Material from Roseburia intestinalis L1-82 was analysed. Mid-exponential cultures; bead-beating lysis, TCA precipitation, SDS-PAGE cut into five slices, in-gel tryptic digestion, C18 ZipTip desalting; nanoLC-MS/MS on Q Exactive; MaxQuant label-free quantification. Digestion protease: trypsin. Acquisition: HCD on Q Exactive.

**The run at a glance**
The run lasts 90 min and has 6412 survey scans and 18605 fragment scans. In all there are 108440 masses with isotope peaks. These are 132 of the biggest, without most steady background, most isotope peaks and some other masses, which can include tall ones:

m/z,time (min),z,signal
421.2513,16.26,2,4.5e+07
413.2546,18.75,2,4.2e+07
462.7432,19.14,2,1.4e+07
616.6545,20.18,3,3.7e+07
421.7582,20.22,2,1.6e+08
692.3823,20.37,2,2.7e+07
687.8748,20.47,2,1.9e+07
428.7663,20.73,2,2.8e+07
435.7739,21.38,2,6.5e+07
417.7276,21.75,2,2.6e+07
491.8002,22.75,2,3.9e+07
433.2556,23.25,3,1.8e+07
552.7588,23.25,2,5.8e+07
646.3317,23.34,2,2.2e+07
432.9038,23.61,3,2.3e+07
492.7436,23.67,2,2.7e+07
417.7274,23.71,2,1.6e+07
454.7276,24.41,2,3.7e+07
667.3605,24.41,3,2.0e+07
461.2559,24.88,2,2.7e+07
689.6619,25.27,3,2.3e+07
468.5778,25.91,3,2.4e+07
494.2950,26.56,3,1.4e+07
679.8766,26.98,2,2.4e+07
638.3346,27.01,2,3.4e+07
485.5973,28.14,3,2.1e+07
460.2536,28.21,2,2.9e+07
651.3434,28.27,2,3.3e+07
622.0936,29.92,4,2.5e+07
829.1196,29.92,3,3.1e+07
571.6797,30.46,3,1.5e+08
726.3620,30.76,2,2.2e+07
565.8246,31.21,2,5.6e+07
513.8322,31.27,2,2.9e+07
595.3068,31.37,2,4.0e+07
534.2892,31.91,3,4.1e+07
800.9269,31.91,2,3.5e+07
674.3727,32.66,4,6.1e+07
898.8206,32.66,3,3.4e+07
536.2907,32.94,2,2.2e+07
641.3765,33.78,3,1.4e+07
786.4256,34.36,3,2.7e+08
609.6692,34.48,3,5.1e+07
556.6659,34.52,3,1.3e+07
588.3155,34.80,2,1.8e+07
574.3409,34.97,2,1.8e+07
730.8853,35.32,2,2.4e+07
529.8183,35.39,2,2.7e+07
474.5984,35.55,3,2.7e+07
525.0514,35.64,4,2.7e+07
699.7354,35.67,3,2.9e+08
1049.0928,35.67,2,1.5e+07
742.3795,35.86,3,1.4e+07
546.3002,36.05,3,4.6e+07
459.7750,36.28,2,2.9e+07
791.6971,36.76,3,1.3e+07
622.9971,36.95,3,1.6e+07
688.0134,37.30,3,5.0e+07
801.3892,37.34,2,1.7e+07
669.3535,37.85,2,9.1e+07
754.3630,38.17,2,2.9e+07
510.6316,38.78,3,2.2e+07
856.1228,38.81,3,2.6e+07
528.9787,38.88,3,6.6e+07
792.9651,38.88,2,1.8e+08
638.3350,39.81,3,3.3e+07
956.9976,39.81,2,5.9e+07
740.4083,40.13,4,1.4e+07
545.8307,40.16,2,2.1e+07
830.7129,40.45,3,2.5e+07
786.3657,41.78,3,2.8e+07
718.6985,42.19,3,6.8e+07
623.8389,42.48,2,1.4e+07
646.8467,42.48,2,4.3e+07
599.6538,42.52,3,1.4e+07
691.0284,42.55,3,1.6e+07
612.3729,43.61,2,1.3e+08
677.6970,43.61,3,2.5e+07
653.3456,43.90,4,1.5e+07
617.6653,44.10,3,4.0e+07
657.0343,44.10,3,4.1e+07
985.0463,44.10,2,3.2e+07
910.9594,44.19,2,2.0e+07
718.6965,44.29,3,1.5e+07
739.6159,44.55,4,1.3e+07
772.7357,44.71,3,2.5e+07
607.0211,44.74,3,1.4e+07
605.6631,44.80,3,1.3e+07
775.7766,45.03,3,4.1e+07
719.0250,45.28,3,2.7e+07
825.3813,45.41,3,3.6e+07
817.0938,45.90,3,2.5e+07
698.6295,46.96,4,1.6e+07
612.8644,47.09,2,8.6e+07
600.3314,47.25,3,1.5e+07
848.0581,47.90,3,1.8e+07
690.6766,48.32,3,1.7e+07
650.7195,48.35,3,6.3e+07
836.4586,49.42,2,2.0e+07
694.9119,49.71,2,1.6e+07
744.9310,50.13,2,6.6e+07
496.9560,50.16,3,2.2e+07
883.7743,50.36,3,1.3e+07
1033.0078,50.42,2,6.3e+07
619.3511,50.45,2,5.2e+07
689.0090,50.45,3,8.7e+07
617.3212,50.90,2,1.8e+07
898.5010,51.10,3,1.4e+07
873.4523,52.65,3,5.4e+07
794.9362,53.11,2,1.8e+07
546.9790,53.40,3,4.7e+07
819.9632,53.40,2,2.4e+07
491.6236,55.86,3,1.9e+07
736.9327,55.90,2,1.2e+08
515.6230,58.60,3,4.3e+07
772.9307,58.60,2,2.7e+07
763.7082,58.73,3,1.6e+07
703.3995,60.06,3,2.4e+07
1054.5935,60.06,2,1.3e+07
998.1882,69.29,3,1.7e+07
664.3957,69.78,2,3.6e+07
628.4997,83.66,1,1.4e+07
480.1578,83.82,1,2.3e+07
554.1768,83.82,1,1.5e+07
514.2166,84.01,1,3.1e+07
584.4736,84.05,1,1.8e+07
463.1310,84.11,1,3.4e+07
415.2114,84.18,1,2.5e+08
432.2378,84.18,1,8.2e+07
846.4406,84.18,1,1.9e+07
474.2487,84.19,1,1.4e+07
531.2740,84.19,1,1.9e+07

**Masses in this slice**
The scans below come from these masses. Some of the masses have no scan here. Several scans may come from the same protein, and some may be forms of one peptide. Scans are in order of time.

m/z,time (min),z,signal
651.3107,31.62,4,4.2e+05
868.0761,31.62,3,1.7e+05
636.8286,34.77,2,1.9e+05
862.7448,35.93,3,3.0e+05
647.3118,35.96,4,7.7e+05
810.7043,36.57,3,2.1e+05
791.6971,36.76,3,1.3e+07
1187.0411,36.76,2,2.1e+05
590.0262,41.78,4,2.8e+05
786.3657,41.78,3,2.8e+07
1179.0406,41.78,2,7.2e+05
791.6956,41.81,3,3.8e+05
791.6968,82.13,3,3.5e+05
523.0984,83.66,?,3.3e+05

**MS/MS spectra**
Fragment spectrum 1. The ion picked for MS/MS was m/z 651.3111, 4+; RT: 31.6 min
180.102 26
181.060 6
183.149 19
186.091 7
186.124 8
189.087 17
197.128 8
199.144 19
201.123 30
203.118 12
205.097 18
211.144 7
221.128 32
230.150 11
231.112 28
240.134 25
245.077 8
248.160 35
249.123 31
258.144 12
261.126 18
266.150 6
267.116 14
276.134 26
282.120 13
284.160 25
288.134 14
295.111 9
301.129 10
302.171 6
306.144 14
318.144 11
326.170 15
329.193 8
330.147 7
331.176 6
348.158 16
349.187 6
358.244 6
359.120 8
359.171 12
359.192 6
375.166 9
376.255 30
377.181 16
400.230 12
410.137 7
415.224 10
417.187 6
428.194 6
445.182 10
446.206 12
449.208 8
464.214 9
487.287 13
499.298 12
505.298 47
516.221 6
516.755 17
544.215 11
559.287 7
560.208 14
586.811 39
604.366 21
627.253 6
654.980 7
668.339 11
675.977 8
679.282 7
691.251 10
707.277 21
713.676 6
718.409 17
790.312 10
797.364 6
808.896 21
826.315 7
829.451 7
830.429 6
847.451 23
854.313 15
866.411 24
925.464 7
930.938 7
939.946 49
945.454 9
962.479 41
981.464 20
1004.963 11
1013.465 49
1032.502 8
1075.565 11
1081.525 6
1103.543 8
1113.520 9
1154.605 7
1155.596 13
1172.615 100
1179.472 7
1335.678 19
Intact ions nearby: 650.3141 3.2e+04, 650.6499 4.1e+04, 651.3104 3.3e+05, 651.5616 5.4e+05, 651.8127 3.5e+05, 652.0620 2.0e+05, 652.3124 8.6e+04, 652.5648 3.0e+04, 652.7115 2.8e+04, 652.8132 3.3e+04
Sequences that fit:
- AGFTSIM[Oxidation]FDGSHYPIDENVEKTK (confidence 99%)
From: Fructose-1,6-bisphosphate aldolase, class II (fba, C7G5D8)
Peak identities: y10 1172.615 | y16 2+ 939.946 | y17 2+ 1013.465 | y4 505.298 | y8 962.479 | y10 2+ 586.811 | y2 248.160 | int FT-CO 221.128 | int FT 249.123 | y3 376.255 | int SI 201.123 | int FT-H2O 231.112 | b3 276.134 | int TSI-H2O 284.160 | int EK-H2O 240.134 | y15 2+ 866.411 | y7 847.451 | y5 604.366 | y14 2+ 808.896 | y17-CH4SO 2+ 981.464 | int PI-CO 183.149 | y11 1335.678 | int IM[Oxidation] 261.126 | int GF 205.097 | int TS 189.087 | y6 718.409 | int SIM[Oxidation] 348.158 | b4 377.181 | int PID 326.170 | int GFT-H2O 288.134 | int GFT 306.144 | int M[Oxidation]F-CO 267.116 | y10-NH3 1155.596 | y4-H2O 487.287 | int GSH 282.120 | b4-H2O 359.171 | int EK 258.144 | b5-H2O 446.206 | y11 2+ 668.339 | y9 1075.565 | y2-H2O 230.150 | int HY 301.129 | y7-H2O 2+ 415.224 | int GSHY 445.182 | b5 464.214 | int M[Oxidation]F 295.111 | y19 2+ 1113.520 | y8-NH3 945.454 | int DE 245.077 | int TSIM[Oxidation] 449.208 | y17 3+ 675.977 | int DEN 359.120 | b6-H2O 559.287 | y16-H2O 2+ 930.938 | int M[Oxidation]FD 410.137 | y10-H2O 1154.605 | int PI 211.144 | int SIM[Oxidation]-H2O 330.147 | y18 3+ 713.676 | int TSI 302.171 | y3-H2O 358.244 | y9 3+ 359.192 | y19-CH4SO 2+ 1081.525 | a4 349.187 | y7-NH3 830.429

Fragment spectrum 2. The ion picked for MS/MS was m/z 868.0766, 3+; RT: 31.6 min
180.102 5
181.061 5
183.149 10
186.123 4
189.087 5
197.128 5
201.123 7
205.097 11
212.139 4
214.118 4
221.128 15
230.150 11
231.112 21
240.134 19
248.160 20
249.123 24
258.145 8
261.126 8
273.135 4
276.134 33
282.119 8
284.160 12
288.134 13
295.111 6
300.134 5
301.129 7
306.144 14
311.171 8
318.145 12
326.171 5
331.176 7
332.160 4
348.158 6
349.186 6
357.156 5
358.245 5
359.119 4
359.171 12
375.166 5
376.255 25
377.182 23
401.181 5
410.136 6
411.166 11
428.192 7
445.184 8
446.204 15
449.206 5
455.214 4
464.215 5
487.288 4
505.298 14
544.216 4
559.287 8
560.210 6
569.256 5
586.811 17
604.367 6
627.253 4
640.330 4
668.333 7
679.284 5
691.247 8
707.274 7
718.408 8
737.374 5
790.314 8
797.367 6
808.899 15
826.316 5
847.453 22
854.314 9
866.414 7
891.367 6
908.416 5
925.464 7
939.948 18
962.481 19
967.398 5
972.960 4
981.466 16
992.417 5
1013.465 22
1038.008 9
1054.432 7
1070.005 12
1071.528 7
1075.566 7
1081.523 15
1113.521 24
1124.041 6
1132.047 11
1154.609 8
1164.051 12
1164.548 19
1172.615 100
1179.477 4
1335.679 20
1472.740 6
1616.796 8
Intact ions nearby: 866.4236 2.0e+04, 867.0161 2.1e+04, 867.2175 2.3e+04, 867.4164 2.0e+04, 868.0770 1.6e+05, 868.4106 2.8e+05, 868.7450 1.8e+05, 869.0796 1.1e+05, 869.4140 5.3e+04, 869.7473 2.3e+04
Same neutral mass as scan 1, in a different charge state and at about the same time. Shared peaks include scan 1's y10, y10 2+, y11, y14 2+, y15 2+, y16 2+, y17 2+ and y19 2+.
Sequences that fit:
- AGFTSIM[Oxidation]FDGSHYPIDENVEKTK (confidence 99%)
From: Fructose-1,6-bisphosphate aldolase, class II (fba, C7G5D8)
Peak identities: y10 1172.615 | b3 276.134 | y3 376.255 | y19 2+ 1113.521 | int FT 249.123 | b4 377.182 | y17 2+ 1013.465 | y7 847.453 | int FT-H2O 231.112 | y11 1335.679 | y2 248.160 | y20 2+ M+1 1164.548 | int EK-H2O 240.134 | y8 962.481 | y16 2+ 939.948 | y10 2+ 586.811 | y17-CH4SO 2+ 981.466 | b5-H2O 446.204 | y14 2+ 808.899 | int FT-CO 221.128 | y19-CH4SO 2+ 1081.523 | y4 505.298 | int GFT 306.144 | int GFT-H2O 288.134 | y18 2+ 1070.005 | b4-H2O 359.171 | y20 2+ 1164.051 | y2-H2O 230.150 | int GF 205.097 | y20-CH4SO 2+ 1132.047 | y18-CH4SO 2+ 1038.008 | y10-H2O 1154.609 | int GSH 282.119 | int GSHY 445.184 | y14 1616.796 | b6-H2O 559.287 | y6 718.408 | int EK 258.145 | int IM[Oxidation] 261.126 | int HY 301.129 | int SI 201.123 | y15 2+ 866.414 | y9 1075.566 | int M[Oxidation]F 295.111 | y5 604.367 | int SIM[Oxidation] 348.158 | int M[Oxidation]FD 410.136 | a4 349.186 | y12 1472.740 | int TSIM[Oxidation] 449.206 | b5 464.215 | y3-H2O 358.245 | int PIDEN 569.256 | int PID 326.171 | int TS 189.087 | int NV-CO 186.123 | int PIDE 455.214 | int HY-CO 273.135 | y4-H2O 487.288 | int NV 214.118 | int DEN 359.119

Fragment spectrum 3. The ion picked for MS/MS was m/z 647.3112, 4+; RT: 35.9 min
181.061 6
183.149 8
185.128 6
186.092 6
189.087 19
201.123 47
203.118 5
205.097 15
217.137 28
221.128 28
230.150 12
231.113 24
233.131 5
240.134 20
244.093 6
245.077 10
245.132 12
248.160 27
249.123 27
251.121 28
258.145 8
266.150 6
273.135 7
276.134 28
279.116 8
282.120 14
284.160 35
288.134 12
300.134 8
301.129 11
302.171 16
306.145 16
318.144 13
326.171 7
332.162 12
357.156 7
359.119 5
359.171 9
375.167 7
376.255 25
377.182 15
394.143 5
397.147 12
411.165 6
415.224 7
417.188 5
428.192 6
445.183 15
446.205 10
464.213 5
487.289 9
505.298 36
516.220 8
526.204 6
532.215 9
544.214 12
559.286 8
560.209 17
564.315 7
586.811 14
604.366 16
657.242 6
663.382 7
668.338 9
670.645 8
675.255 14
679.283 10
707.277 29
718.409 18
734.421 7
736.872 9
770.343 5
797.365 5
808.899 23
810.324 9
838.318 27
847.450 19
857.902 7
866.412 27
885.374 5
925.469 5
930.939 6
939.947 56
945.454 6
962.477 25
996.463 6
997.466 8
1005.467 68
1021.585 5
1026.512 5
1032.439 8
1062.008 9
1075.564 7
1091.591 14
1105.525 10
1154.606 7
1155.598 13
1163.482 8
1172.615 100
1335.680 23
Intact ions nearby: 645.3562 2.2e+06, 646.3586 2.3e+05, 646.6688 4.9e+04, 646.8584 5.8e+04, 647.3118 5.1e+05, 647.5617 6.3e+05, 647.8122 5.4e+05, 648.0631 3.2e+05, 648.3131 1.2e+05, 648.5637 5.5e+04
Compared with scan 2, this peptide measures about 15.99 Da lighter. Recurring here: scan 2's y8, y9, y10, y10 2+, y11, y14 2+, y15 2+ and y16 2+. Moved by the same mass, divided by the ion's charge: scan 2's y17 2+ to 1005.467, y18 2+ to 1062.008, y19 2+ to 1105.525.
Sequences that fit:
- AGFTSIMFDGSHYPIDENVEKTK (confidence 99%)
From: Fructose-1,6-bisphosphate aldolase, class II (fba, C7G5D8)
Peak identities: y10 1172.615 | y17 2+ 1005.467 | y16 2+ 939.947 | int SI 201.123 | y4 505.298 | int TSI-H2O 284.160 | int MF-CO 251.121 | int FT-CO 221.128 | int IM-CO 217.137 | b3 276.134 | y2 248.160 | int FT 249.123 | y15 2+ 866.412 | y3 376.255 | y8 962.477 | int FT-H2O 231.113 | y14 2+ 808.899 | y11 1335.680 | int EK-H2O 240.134 | int TS 189.087 | y7 847.450 | y6 718.409 | int GFT 306.145 | int TSI 302.171 | y5 604.366 | int GF 205.097 | int GSHY 445.183 | b4 377.182 | y10 2+ 586.811 | int GSH 282.120 | y10-NH3 1155.598 | int GFT-H2O 288.134 | int DGSH 397.147 | int SIM 332.162 | int IM 245.132 | y2-H2O 230.150 | int HY 301.129 | b5-H2O 446.205 | y19 2+ 1105.525 | int DE 245.077 | b4-H2O 359.171 | y18 2+ 1062.008 | y11 2+ 668.338 | y4-H2O 487.289 | y12 2+ 736.872 | b6-H2O 559.286 | int EK 258.145 | y17 3+ 670.645 | int MF 279.116 | y7-H2O 2+ 415.224 | y15-NH3 2+ 857.902 | y9 1075.564 | int PID 326.171 | y10-H2O 1154.606 | int HY-CO 273.135 | y8-NH3 945.454 | y17-H2O 2+ 996.463 | y16-H2O 2+ 930.939 | int EN 244.093 | int DEN 359.119 | b5 464.213 | int MFD 394.143

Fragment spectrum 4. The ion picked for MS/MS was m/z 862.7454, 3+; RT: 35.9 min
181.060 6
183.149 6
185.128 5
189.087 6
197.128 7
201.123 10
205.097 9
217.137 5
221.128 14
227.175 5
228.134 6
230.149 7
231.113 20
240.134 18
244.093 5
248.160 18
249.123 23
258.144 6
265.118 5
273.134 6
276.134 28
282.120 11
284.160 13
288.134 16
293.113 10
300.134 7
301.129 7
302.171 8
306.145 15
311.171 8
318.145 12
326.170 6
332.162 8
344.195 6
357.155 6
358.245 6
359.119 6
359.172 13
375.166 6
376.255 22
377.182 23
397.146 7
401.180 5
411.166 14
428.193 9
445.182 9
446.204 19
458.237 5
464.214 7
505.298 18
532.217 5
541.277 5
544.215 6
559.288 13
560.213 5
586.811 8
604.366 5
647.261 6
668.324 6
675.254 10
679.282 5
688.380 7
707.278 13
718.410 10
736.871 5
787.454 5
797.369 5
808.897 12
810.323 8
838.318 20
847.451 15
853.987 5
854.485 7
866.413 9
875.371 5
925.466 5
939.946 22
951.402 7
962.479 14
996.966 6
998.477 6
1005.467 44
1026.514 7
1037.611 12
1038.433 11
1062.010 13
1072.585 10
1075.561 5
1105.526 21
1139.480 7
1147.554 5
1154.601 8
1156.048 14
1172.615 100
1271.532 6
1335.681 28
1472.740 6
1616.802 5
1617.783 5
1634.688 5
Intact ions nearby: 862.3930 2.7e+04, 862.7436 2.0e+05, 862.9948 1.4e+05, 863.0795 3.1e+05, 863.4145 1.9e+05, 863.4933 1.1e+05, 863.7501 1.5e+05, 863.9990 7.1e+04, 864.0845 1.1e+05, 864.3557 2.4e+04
The same neutral mass as scan 3, in a different charge state and at about the same time. Shared peaks include that scan's y11, y12 2+, y14 2+, y15 2+, y16 2+, y17 2+, y18 2+ and y19 2+.
Sequences that fit:
- AGFTSIMFDGSHYPIDENVEKTK (confidence 99%)
From: Fructose-1,6-bisphosphate aldolase, class II (fba, C7G5D8)
Peak identities: y10 1172.615 | y17 2+ 1005.467 | b3 276.134 | y11 1335.681 | int FT 249.123 | b4 377.182 | y16 2+ 939.946 | y3 376.255 | y19 2+ 1105.526 | int FT-H2O 231.113 | b5-H2O 446.204 | y2 248.160 | y4 505.298 | int EK-H2O 240.134 | int GFT-H2O 288.134 | y7 847.451 | int GFT 306.145 | y20 2+ 1156.048 | int FT-CO 221.128 | y8 962.479 | y18 2+ 1062.010 | b4-H2O 359.172 | int TSI-H2O 284.160 | b6-H2O 559.288 | y14 2+ 808.897 | int GSH 282.120 | int SI 201.123 | y6 718.410 | int GSHY 445.182 | int GF 205.097 | y15 2+ 866.413 | int TSI 302.171 | y10 2+ 586.811 | y10-H2O 1154.601 | int SIM 332.162 | int HY 301.129 | y2-H2O 230.149 | b5 464.214 | int DGSH 397.146 | y12 1472.740 | int PIDENV 668.324 | int EK 258.144 | int DEN 359.119 | int HY-CO 273.134 | y3-H2O 358.245 | int TS 189.087 | int PID 326.170 | y14 1616.802 | y5 604.366 | y9 1075.561 | y12 2+ 736.871 | int EN 244.093

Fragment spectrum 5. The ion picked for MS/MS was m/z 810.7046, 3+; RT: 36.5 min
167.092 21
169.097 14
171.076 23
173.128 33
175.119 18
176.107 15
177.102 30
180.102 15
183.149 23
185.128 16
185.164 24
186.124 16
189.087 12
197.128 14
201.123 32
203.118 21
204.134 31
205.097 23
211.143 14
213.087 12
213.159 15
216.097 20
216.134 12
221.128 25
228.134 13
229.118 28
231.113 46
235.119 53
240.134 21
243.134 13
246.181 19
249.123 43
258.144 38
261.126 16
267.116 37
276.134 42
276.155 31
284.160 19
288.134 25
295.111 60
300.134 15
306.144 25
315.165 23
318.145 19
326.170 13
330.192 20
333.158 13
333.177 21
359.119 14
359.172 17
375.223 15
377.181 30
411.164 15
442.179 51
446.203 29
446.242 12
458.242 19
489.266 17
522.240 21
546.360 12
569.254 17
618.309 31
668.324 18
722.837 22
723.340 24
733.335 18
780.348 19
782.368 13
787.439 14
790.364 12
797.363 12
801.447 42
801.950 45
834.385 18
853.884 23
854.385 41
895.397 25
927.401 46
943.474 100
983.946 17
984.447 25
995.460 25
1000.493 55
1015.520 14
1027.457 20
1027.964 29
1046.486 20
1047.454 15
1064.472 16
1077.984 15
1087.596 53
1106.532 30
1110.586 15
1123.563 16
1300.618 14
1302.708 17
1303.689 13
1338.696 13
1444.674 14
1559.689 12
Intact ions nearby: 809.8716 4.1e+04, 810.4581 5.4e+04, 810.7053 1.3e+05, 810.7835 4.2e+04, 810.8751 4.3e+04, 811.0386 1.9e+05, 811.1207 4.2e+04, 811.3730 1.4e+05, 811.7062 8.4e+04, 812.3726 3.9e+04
Compared with scan 2, this peptide measures about 172.12 Da lighter. Recurring here: scan 2's b3 and b4. Moved by the same mass, divided by the ion's charge: scan 2's y12 to 1300.618 (y10 here), y14 to 1444.674 (y12 here), y14 2+ to 722.837 (y12 2+ here), y15 2+ to 780.348 (y13 2+ here), y16 2+ to 853.884 (y14 2+ here).
Sequences that fit:
- AGFTSIM[Oxidation]FDGSH[Carbamidomethyl]YPIDENVEK (confidence 75%)
From: Fructose-1,6-bisphosphate aldolase, class II (fba, C7G5D8), if the peptide is right
Peak identities: y8 943.474 | y15 2+ 927.401 | b3 276.134 | y14 2+ M+1 854.385 | y2-H2O 258.144 | y5 618.309 | y2 276.155 | b4 377.181 | y9 1106.532 | b5-H2O 446.203 | y17 2+ M+1 1027.964 | int GFT-H2O 288.134 | y16 2+ M+1 984.447 | y17-CH4SO 2+ 995.460 | int GFT 306.144 | y12 2+ M+1 723.340 | y14 2+ 853.884 | y12 2+ 722.837 | y17 2+ 1027.457 | y13 2+ 780.348 | y6 733.335 | int PIDENV 668.324 | y16 2+ 983.946 | int PIDEN 569.254 | b4-H2O 359.172 | y4 489.266 | y3 375.223 | b19 2+ 1077.984 | y10 1300.618 | y12 1444.674 | int DEN 359.119 | int PID 326.170 | y13 1559.689

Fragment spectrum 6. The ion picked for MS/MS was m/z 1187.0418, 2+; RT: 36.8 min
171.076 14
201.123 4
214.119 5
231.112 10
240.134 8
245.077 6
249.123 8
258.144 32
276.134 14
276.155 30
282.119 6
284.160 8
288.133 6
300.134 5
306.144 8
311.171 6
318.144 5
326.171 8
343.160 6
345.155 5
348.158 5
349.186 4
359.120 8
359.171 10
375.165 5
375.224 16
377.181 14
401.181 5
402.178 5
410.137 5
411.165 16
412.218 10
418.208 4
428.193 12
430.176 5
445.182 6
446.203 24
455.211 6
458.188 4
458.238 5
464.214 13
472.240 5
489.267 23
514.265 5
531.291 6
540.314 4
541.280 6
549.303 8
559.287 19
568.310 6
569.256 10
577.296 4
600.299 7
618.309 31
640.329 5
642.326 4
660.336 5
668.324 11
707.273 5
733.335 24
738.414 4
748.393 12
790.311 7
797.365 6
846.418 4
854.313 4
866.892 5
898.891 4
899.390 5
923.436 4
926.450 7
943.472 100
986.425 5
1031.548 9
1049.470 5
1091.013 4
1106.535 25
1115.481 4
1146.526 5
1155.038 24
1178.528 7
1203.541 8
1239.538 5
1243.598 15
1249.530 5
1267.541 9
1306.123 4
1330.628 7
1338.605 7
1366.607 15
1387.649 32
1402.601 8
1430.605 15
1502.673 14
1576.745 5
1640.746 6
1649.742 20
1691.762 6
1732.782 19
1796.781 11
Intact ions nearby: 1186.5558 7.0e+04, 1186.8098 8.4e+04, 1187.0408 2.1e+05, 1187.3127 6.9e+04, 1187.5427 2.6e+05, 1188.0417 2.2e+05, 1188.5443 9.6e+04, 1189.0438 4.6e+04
Relative to scan 2, the neutral mass is about 229.14 Da lighter. Shared peaks include scan 2's b3, b4 and b5. Moved by the same mass: that scan's y4 to 276.155 (y2 here), y5 to 375.224 (y3 here), y6 to 489.267 (y4 here), y7 to 618.309 (y5 here), y8 to 733.335 (y6 here).
Sequences that fit:
- AGFTSIM[Oxidation]FDGSHYPIDENVEK (confidence 99%)
From: Fructose-1,6-bisphosphate aldolase, class II (fba, C7G5D8)
Peak identities: y8 943.472 | y12 1387.649 | y2-H2O 258.144 | y5 618.309 | y2 276.155 | y9 1106.535 | b5-H2O 446.203 | p-CH4SO 2+ 1155.038 | y6 733.335 | y4 489.267 | y14 1649.742 | b6-H2O 559.287 | y15-CH4SO 1732.782 | y3 375.224 | y10 1243.598 | b13 1430.605 | b13-CH4SO 1366.607 | b4 377.181 | b3 276.134 | y13 1502.673 | b5 464.214 | int PIDENV 668.324 | y15 1796.781 | b4-H2O 359.171 | int FT-H2O 231.112 | int PIDEN 569.256 | b12 1267.541 | int GFT 306.144 | int DEN 359.120 | int FT 249.123 | int PID 326.171 | a6 549.303 | b12-CH4SO 1203.541 | a13 1402.601 | p-NH3 2+ 1178.528 | y8-NH3 926.450 | y11 1330.628 | y5-H2O 600.299 | int ENV 343.160 | b16-CH4SO 1691.762 | int DE 245.077 | int GFT-H2O 288.133 | b15 1640.746 | int PIDE 455.211 | int GSHY 445.182 | int GSH 282.119 | b15-CH4SO 1576.745 | b7-CH4SO 660.336 | y15 2+ M+1 899.390 | a12 1239.538 | b9 986.425 | int M[Oxidation]FD 410.137 | b19 2+ 1049.470 | b12-H2O 1249.530 | int NV 214.119 | y15-CH4SO 2+ 866.892 | y4-NH3 472.240 | int SIM[Oxidation] 348.158 | a4 349.186 | int DENV 458.188 | int SI 201.123 | b6 577.296 | y15 2+ 898.891 | y7 846.418

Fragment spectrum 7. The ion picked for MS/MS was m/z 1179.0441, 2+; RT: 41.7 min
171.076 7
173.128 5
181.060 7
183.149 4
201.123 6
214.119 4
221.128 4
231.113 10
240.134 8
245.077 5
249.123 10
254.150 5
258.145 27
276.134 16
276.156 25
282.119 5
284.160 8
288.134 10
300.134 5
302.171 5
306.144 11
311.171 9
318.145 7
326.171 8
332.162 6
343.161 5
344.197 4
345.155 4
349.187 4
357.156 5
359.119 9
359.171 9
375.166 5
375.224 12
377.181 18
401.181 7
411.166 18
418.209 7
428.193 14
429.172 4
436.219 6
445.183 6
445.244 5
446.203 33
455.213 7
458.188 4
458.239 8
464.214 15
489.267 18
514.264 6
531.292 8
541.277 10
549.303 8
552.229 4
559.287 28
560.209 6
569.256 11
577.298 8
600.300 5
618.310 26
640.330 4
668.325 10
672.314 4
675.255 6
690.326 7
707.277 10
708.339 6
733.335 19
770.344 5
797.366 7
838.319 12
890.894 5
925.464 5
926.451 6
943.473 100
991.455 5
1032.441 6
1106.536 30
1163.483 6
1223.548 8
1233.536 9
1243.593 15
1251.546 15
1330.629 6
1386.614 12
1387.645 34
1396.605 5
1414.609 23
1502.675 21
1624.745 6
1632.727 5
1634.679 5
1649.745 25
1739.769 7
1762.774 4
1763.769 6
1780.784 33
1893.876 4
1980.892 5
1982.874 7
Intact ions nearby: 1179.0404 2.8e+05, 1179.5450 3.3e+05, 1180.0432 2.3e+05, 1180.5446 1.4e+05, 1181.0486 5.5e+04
Relative to scan 6, this peptide measures about 16.00 Da lighter. Shared peaks include that scan's y6, y8, y9, y10, y11, y12, y13 and y14. Moved by the same mass, divided by the ion's charge: scan 6's b12 to 1251.546, b13 to 1414.609, b15 to 1624.745, y15 to 1780.784, y15 2+ to 890.894.
Sequences that fit:
- AGFTSIMFDGSHYPIDENVEK (confidence 99%)
From: Fructose-1,6-bisphosphate aldolase, class II (fba, C7G5D8)
Peak identities: y8 943.473 | y12 1387.645 | y15 1780.784 | b5-H2O 446.203 | y9 1106.536 | b6-H2O 559.287 | y2-H2O 258.145 | y5 618.310 | y14 1649.745 | y2 276.156 | b13 1414.609 | y13 1502.675 | y6 733.335 | b4 377.181 | y4 489.267 | b3 276.134 | b5 464.214 | y10 1243.593 | b12 1251.546 | y3 375.224 | a13 1386.614 | int PIDEN 569.256 | int GFT 306.144 | int PIDENV 668.325 | int FT 249.123 | int FT-H2O 231.113 | int GFT-H2O 288.134 | b4-H2O 359.171 | int DEN 359.119 | b12-H2O 1233.536 | b6 577.298 | a6 549.303 | int PID 326.171 | int TSI-H2O 284.160 | a12 1223.548 | int PIDE 455.213 | b16 1739.769 | b7-H2O 690.326 | b18 1982.874 | y15-NH3 1763.769 | y8-NH3 926.451 | int GSHY 445.183 | int SIM 332.162 | b7 708.339 | a5 436.219 | y11 1330.629 | b15 1624.745 | int SI 201.123 | y15 2+ 890.894 | y5-H2O 600.300 | int GSH 282.119 | int ENV 343.161 | y8-H2O 925.464 | y14-NH3 1632.727 | y17 1980.892 | int TSI 302.171 | int DE 245.077 | int SI-CO 173.128 | b13-H2O 1396.605 | y16 1893.876 | int NV 214.119 | a4 349.187 | y15-H2O 1762.774 | int DENV 458.188 | int FT-CO 221.128

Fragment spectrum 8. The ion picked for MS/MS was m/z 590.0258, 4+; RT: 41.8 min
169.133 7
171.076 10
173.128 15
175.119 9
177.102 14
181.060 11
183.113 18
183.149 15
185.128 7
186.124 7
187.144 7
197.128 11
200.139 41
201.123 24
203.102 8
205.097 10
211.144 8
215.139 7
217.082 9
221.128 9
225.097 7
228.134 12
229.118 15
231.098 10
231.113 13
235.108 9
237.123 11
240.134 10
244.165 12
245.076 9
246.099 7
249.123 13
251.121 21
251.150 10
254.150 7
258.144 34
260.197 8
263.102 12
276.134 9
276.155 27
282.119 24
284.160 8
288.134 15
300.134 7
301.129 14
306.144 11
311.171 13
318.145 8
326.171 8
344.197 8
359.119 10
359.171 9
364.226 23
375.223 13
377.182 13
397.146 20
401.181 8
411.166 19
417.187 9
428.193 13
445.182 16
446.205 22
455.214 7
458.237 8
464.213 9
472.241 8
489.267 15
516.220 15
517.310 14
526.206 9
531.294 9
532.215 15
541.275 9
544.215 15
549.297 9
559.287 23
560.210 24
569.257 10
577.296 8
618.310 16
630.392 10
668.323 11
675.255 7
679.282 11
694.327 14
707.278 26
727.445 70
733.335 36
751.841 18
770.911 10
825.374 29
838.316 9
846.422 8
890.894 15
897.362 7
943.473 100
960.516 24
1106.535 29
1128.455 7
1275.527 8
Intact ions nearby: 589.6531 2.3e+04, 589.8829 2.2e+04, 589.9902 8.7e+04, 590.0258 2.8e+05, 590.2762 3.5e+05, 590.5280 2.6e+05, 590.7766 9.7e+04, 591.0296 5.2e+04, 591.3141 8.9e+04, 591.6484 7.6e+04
The same neutral mass as scan 7, in a different charge state and at about the same time. Shared peaks include scan 7's y2, y3, y4, y5, y6, y8, y9 and y15 2+.
Sequences that fit:
- AGFTSIMFDGSHYPIDENVEK (confidence 99%)
From: Fructose-1,6-bisphosphate aldolase, class II (fba, C7G5D8)
Peak identities: y8 943.473 | y6 733.335 | y2-H2O 258.144 | y14 2+ 825.374 | y9 1106.535 | y2 276.155 | int GSH 282.119 | b6-H2O 559.287 | b5-H2O 446.205 | int DGSH 397.146 | y13 2+ 751.841 | int GSHY 445.182 | y5 618.310 | y4 489.267 | y15 2+ 890.894 | int GFT-H2O 288.134 | y12 2+ 694.327 | b4 377.182 | y3 375.223 | int PIDENV 668.323 | int GFT 306.144 | int DEN 359.119 | int PIDEN 569.257 | b4-H2O 359.171 | b3 276.134 | b5 464.213 | int PID 326.171 | y7 846.422 | y8 2+ 472.241 | b6 577.296 | int PIDE 455.214

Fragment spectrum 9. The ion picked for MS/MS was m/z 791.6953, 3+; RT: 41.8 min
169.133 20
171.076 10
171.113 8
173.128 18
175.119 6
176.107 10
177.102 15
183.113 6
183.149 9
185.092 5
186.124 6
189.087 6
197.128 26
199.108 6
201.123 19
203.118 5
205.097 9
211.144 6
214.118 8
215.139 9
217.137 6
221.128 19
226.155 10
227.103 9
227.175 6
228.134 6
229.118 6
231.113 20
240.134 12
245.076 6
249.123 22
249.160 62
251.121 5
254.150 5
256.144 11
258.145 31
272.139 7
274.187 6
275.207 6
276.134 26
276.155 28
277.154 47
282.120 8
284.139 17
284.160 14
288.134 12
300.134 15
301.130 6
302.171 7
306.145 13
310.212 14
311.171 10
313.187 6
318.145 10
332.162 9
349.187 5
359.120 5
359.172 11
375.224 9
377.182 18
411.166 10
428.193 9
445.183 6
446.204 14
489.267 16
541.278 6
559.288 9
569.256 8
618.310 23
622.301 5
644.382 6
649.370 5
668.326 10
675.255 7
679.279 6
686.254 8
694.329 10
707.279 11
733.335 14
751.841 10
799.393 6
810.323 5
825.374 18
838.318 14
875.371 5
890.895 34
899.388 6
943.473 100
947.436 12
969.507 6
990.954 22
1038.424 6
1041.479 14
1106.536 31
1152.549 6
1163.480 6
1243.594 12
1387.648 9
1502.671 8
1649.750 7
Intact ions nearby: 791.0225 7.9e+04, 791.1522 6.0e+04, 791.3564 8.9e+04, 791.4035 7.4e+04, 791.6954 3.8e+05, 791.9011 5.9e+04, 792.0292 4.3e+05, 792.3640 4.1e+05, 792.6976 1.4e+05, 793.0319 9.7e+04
Same neutral mass as scan 6, at another charge, but 5 min later. Recurring here: that scan's y5, y6, y8, y9, y10, y12, y13 and y14.
Sequences that fit:
- AGFTSIM[Oxidation]FDGSHYPIDENVEK (confidence 99%)
From: Fructose-1,6-bisphosphate aldolase, class II (fba, C7G5D8)
Peak identities: y8 943.473 | y2-H2O 258.145 | y9 1106.536 | y2 276.155 | b3 276.134 | y5 618.310 | b4 377.182 | y14 2+ 825.374 | y4 489.267 | int TSI-H2O 284.160 | b5-H2O 446.204 | y6 733.335 | int GFT 306.145 | int GFT-H2O 288.134 | y10 1243.594 | b4-H2O 359.172 | y12 2+ 694.329 | int PIDENV 668.326 | y13 2+ 751.841 | y12 1387.648 | y3 375.224 | b6-H2O 559.288 | int GSH 282.120 | y13 1502.671 | int PIDEN 569.256 | y14 1649.750 | int TSI 302.171 | int GSHY 445.183 | int DEN 359.120 | y10 2+ 622.301 | a4 349.187

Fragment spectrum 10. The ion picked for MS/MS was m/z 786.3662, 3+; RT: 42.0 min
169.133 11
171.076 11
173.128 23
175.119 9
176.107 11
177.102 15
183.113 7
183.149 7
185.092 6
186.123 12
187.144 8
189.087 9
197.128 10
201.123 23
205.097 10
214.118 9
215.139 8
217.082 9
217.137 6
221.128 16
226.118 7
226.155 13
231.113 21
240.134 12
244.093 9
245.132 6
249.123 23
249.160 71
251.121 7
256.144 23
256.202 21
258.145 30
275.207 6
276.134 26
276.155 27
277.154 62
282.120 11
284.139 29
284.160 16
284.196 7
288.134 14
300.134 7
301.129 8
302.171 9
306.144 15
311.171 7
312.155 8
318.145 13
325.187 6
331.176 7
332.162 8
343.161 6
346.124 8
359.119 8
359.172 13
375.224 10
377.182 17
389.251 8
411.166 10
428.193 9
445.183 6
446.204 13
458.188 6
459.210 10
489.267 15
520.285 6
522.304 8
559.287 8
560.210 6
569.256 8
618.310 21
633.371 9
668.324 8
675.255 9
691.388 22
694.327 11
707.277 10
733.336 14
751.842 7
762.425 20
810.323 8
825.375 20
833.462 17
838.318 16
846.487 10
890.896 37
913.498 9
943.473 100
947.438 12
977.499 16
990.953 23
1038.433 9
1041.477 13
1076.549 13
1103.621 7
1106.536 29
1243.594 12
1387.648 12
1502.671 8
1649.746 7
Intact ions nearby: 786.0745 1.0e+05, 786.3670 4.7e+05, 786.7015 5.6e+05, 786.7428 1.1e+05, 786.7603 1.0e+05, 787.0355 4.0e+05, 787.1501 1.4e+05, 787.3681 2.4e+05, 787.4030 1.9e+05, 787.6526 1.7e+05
The same neutral mass as scan 8, at another charge and at about the same time. Shared peaks include that scan's y5, y6, y8, y9, y12 2+, y13 2+, y14 2+ and y15 2+.
Sequences that fit:
- AGFTSIMFDGSHYPIDENVEK (confidence 99%)
From: Fructose-1,6-bisphosphate aldolase, class II (fba, C7G5D8)
Peak identities: y8 943.473 | y15 2+ 890.896 | y2-H2O 258.145 | y9 1106.536 | y2 276.155 | b3 276.134 | y17 2+ 990.953 | y5 618.310 | y14 2+ 825.375 | b4 377.182 | int TSI-H2O 284.160 | y4 489.267 | int GFT 306.144 | y6 733.336 | int GFT-H2O 288.134 | b5-H2O 446.204 | b4-H2O 359.172 | y12 1387.648 | y16 2+ 947.438 | y10 1243.594 | y12 2+ 694.327 | int GSH 282.120 | y3 375.224 | int TSI 302.171 | y13 1502.671 | int PIDENV 668.324 | b6-H2O 559.287 | int SIM 332.162 | int PIDEN 569.256 | int DEN 359.119 | y13 2+ 751.842 | y14 1649.746 | int ENV 343.161 | int DENV 458.188 | int GSHY 445.183
Looks chimeric with: LYVPWYESPKPEFTGM[Oxidation]TGTVNVLMNKK [z=4] - y2 275.207 | b2 277.154 | y3 389.251 | y5 633.371 | y7 846.487 | y10 1103.621

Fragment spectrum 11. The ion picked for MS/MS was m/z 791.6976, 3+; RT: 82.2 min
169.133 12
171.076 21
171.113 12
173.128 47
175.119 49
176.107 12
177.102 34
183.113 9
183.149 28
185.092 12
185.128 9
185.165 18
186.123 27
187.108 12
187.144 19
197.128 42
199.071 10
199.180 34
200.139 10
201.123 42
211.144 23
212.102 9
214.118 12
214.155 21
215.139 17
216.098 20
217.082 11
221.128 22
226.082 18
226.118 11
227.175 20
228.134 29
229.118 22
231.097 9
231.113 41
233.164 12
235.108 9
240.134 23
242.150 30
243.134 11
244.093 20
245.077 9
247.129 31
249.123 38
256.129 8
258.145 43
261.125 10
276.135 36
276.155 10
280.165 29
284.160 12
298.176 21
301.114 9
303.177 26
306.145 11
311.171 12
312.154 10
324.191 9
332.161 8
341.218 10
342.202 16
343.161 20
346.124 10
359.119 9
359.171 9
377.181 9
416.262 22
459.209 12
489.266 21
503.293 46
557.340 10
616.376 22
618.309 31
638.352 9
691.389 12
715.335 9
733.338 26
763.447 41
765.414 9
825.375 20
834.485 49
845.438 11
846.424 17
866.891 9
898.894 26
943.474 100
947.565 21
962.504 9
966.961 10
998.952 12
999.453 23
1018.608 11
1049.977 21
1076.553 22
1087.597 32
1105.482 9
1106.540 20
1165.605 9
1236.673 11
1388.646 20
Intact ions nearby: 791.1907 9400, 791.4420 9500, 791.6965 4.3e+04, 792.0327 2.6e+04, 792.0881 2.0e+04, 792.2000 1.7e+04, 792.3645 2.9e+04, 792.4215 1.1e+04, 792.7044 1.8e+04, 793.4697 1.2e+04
Same neutral mass as scan 6, at another charge, but 45 min later. Recurring here: that scan's y2, y4, y5, y6, y7, y8, y9 and y15 2+.
Sequences that fit:
- AGFTSIM[Oxidation]FDGSHYPIDENVEK (confidence 99%)
From: Fructose-1,6-bisphosphate aldolase, class II (fba, C7G5D8)
Peak identities: y8 943.474 | y2-H2O 258.145 | b3 276.135 | y5 618.309 | y6 733.338 | y15 2+ 898.894 | y17 2+ M+1 999.453 | y4 489.266 | y14 2+ 825.375 | y9 1106.540 | y7 846.424 | y17 2+ 998.952 | y2 276.155 | b4-H2O 359.171 | b4 377.181 | b20-NH3 2+ 1105.482 | y15-CH4SO 2+ 866.891

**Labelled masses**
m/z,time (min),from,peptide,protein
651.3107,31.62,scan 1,AGFTSIM[Oxidation]FDGSHYPIDENVEKTK,fba
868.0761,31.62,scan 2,AGFTSIM[Oxidation]FDGSHYPIDENVEKTK,fba
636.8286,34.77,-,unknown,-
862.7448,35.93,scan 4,AGFTSIMFDGSHYPIDENVEKTK,fba
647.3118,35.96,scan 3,AGFTSIMFDGSHYPIDENVEKTK,fba
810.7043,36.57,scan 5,AGFTSIM[Oxidation]FDGSH[Carbamidomethyl]YPIDENVEK (uncertain),"fba, if the peptide is right"
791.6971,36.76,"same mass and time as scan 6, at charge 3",AGFTSIM[Oxidation]FDGSHYPIDENVEK,fba
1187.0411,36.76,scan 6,AGFTSIM[Oxidation]FDGSHYPIDENVEK,fba
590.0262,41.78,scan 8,AGFTSIMFDGSHYPIDENVEK,fba
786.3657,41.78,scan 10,AGFTSIMFDGSHYPIDENVEK,fba
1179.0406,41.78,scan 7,AGFTSIMFDGSHYPIDENVEK,fba
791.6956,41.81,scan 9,AGFTSIM[Oxidation]FDGSHYPIDENVEK,fba
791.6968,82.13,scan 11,AGFTSIM[Oxidation]FDGSHYPIDENVEK,fba
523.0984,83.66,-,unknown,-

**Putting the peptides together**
- Scans 1, 2, 3, 4, 6, 7, 8, 9, 10 and 11: 2 peptides of Fructose-1,6-bisphosphate aldolase, class II (fba, C7G5D8). These scans cover residues 97-119 of its 288 residues. Scan 5 may belong here too.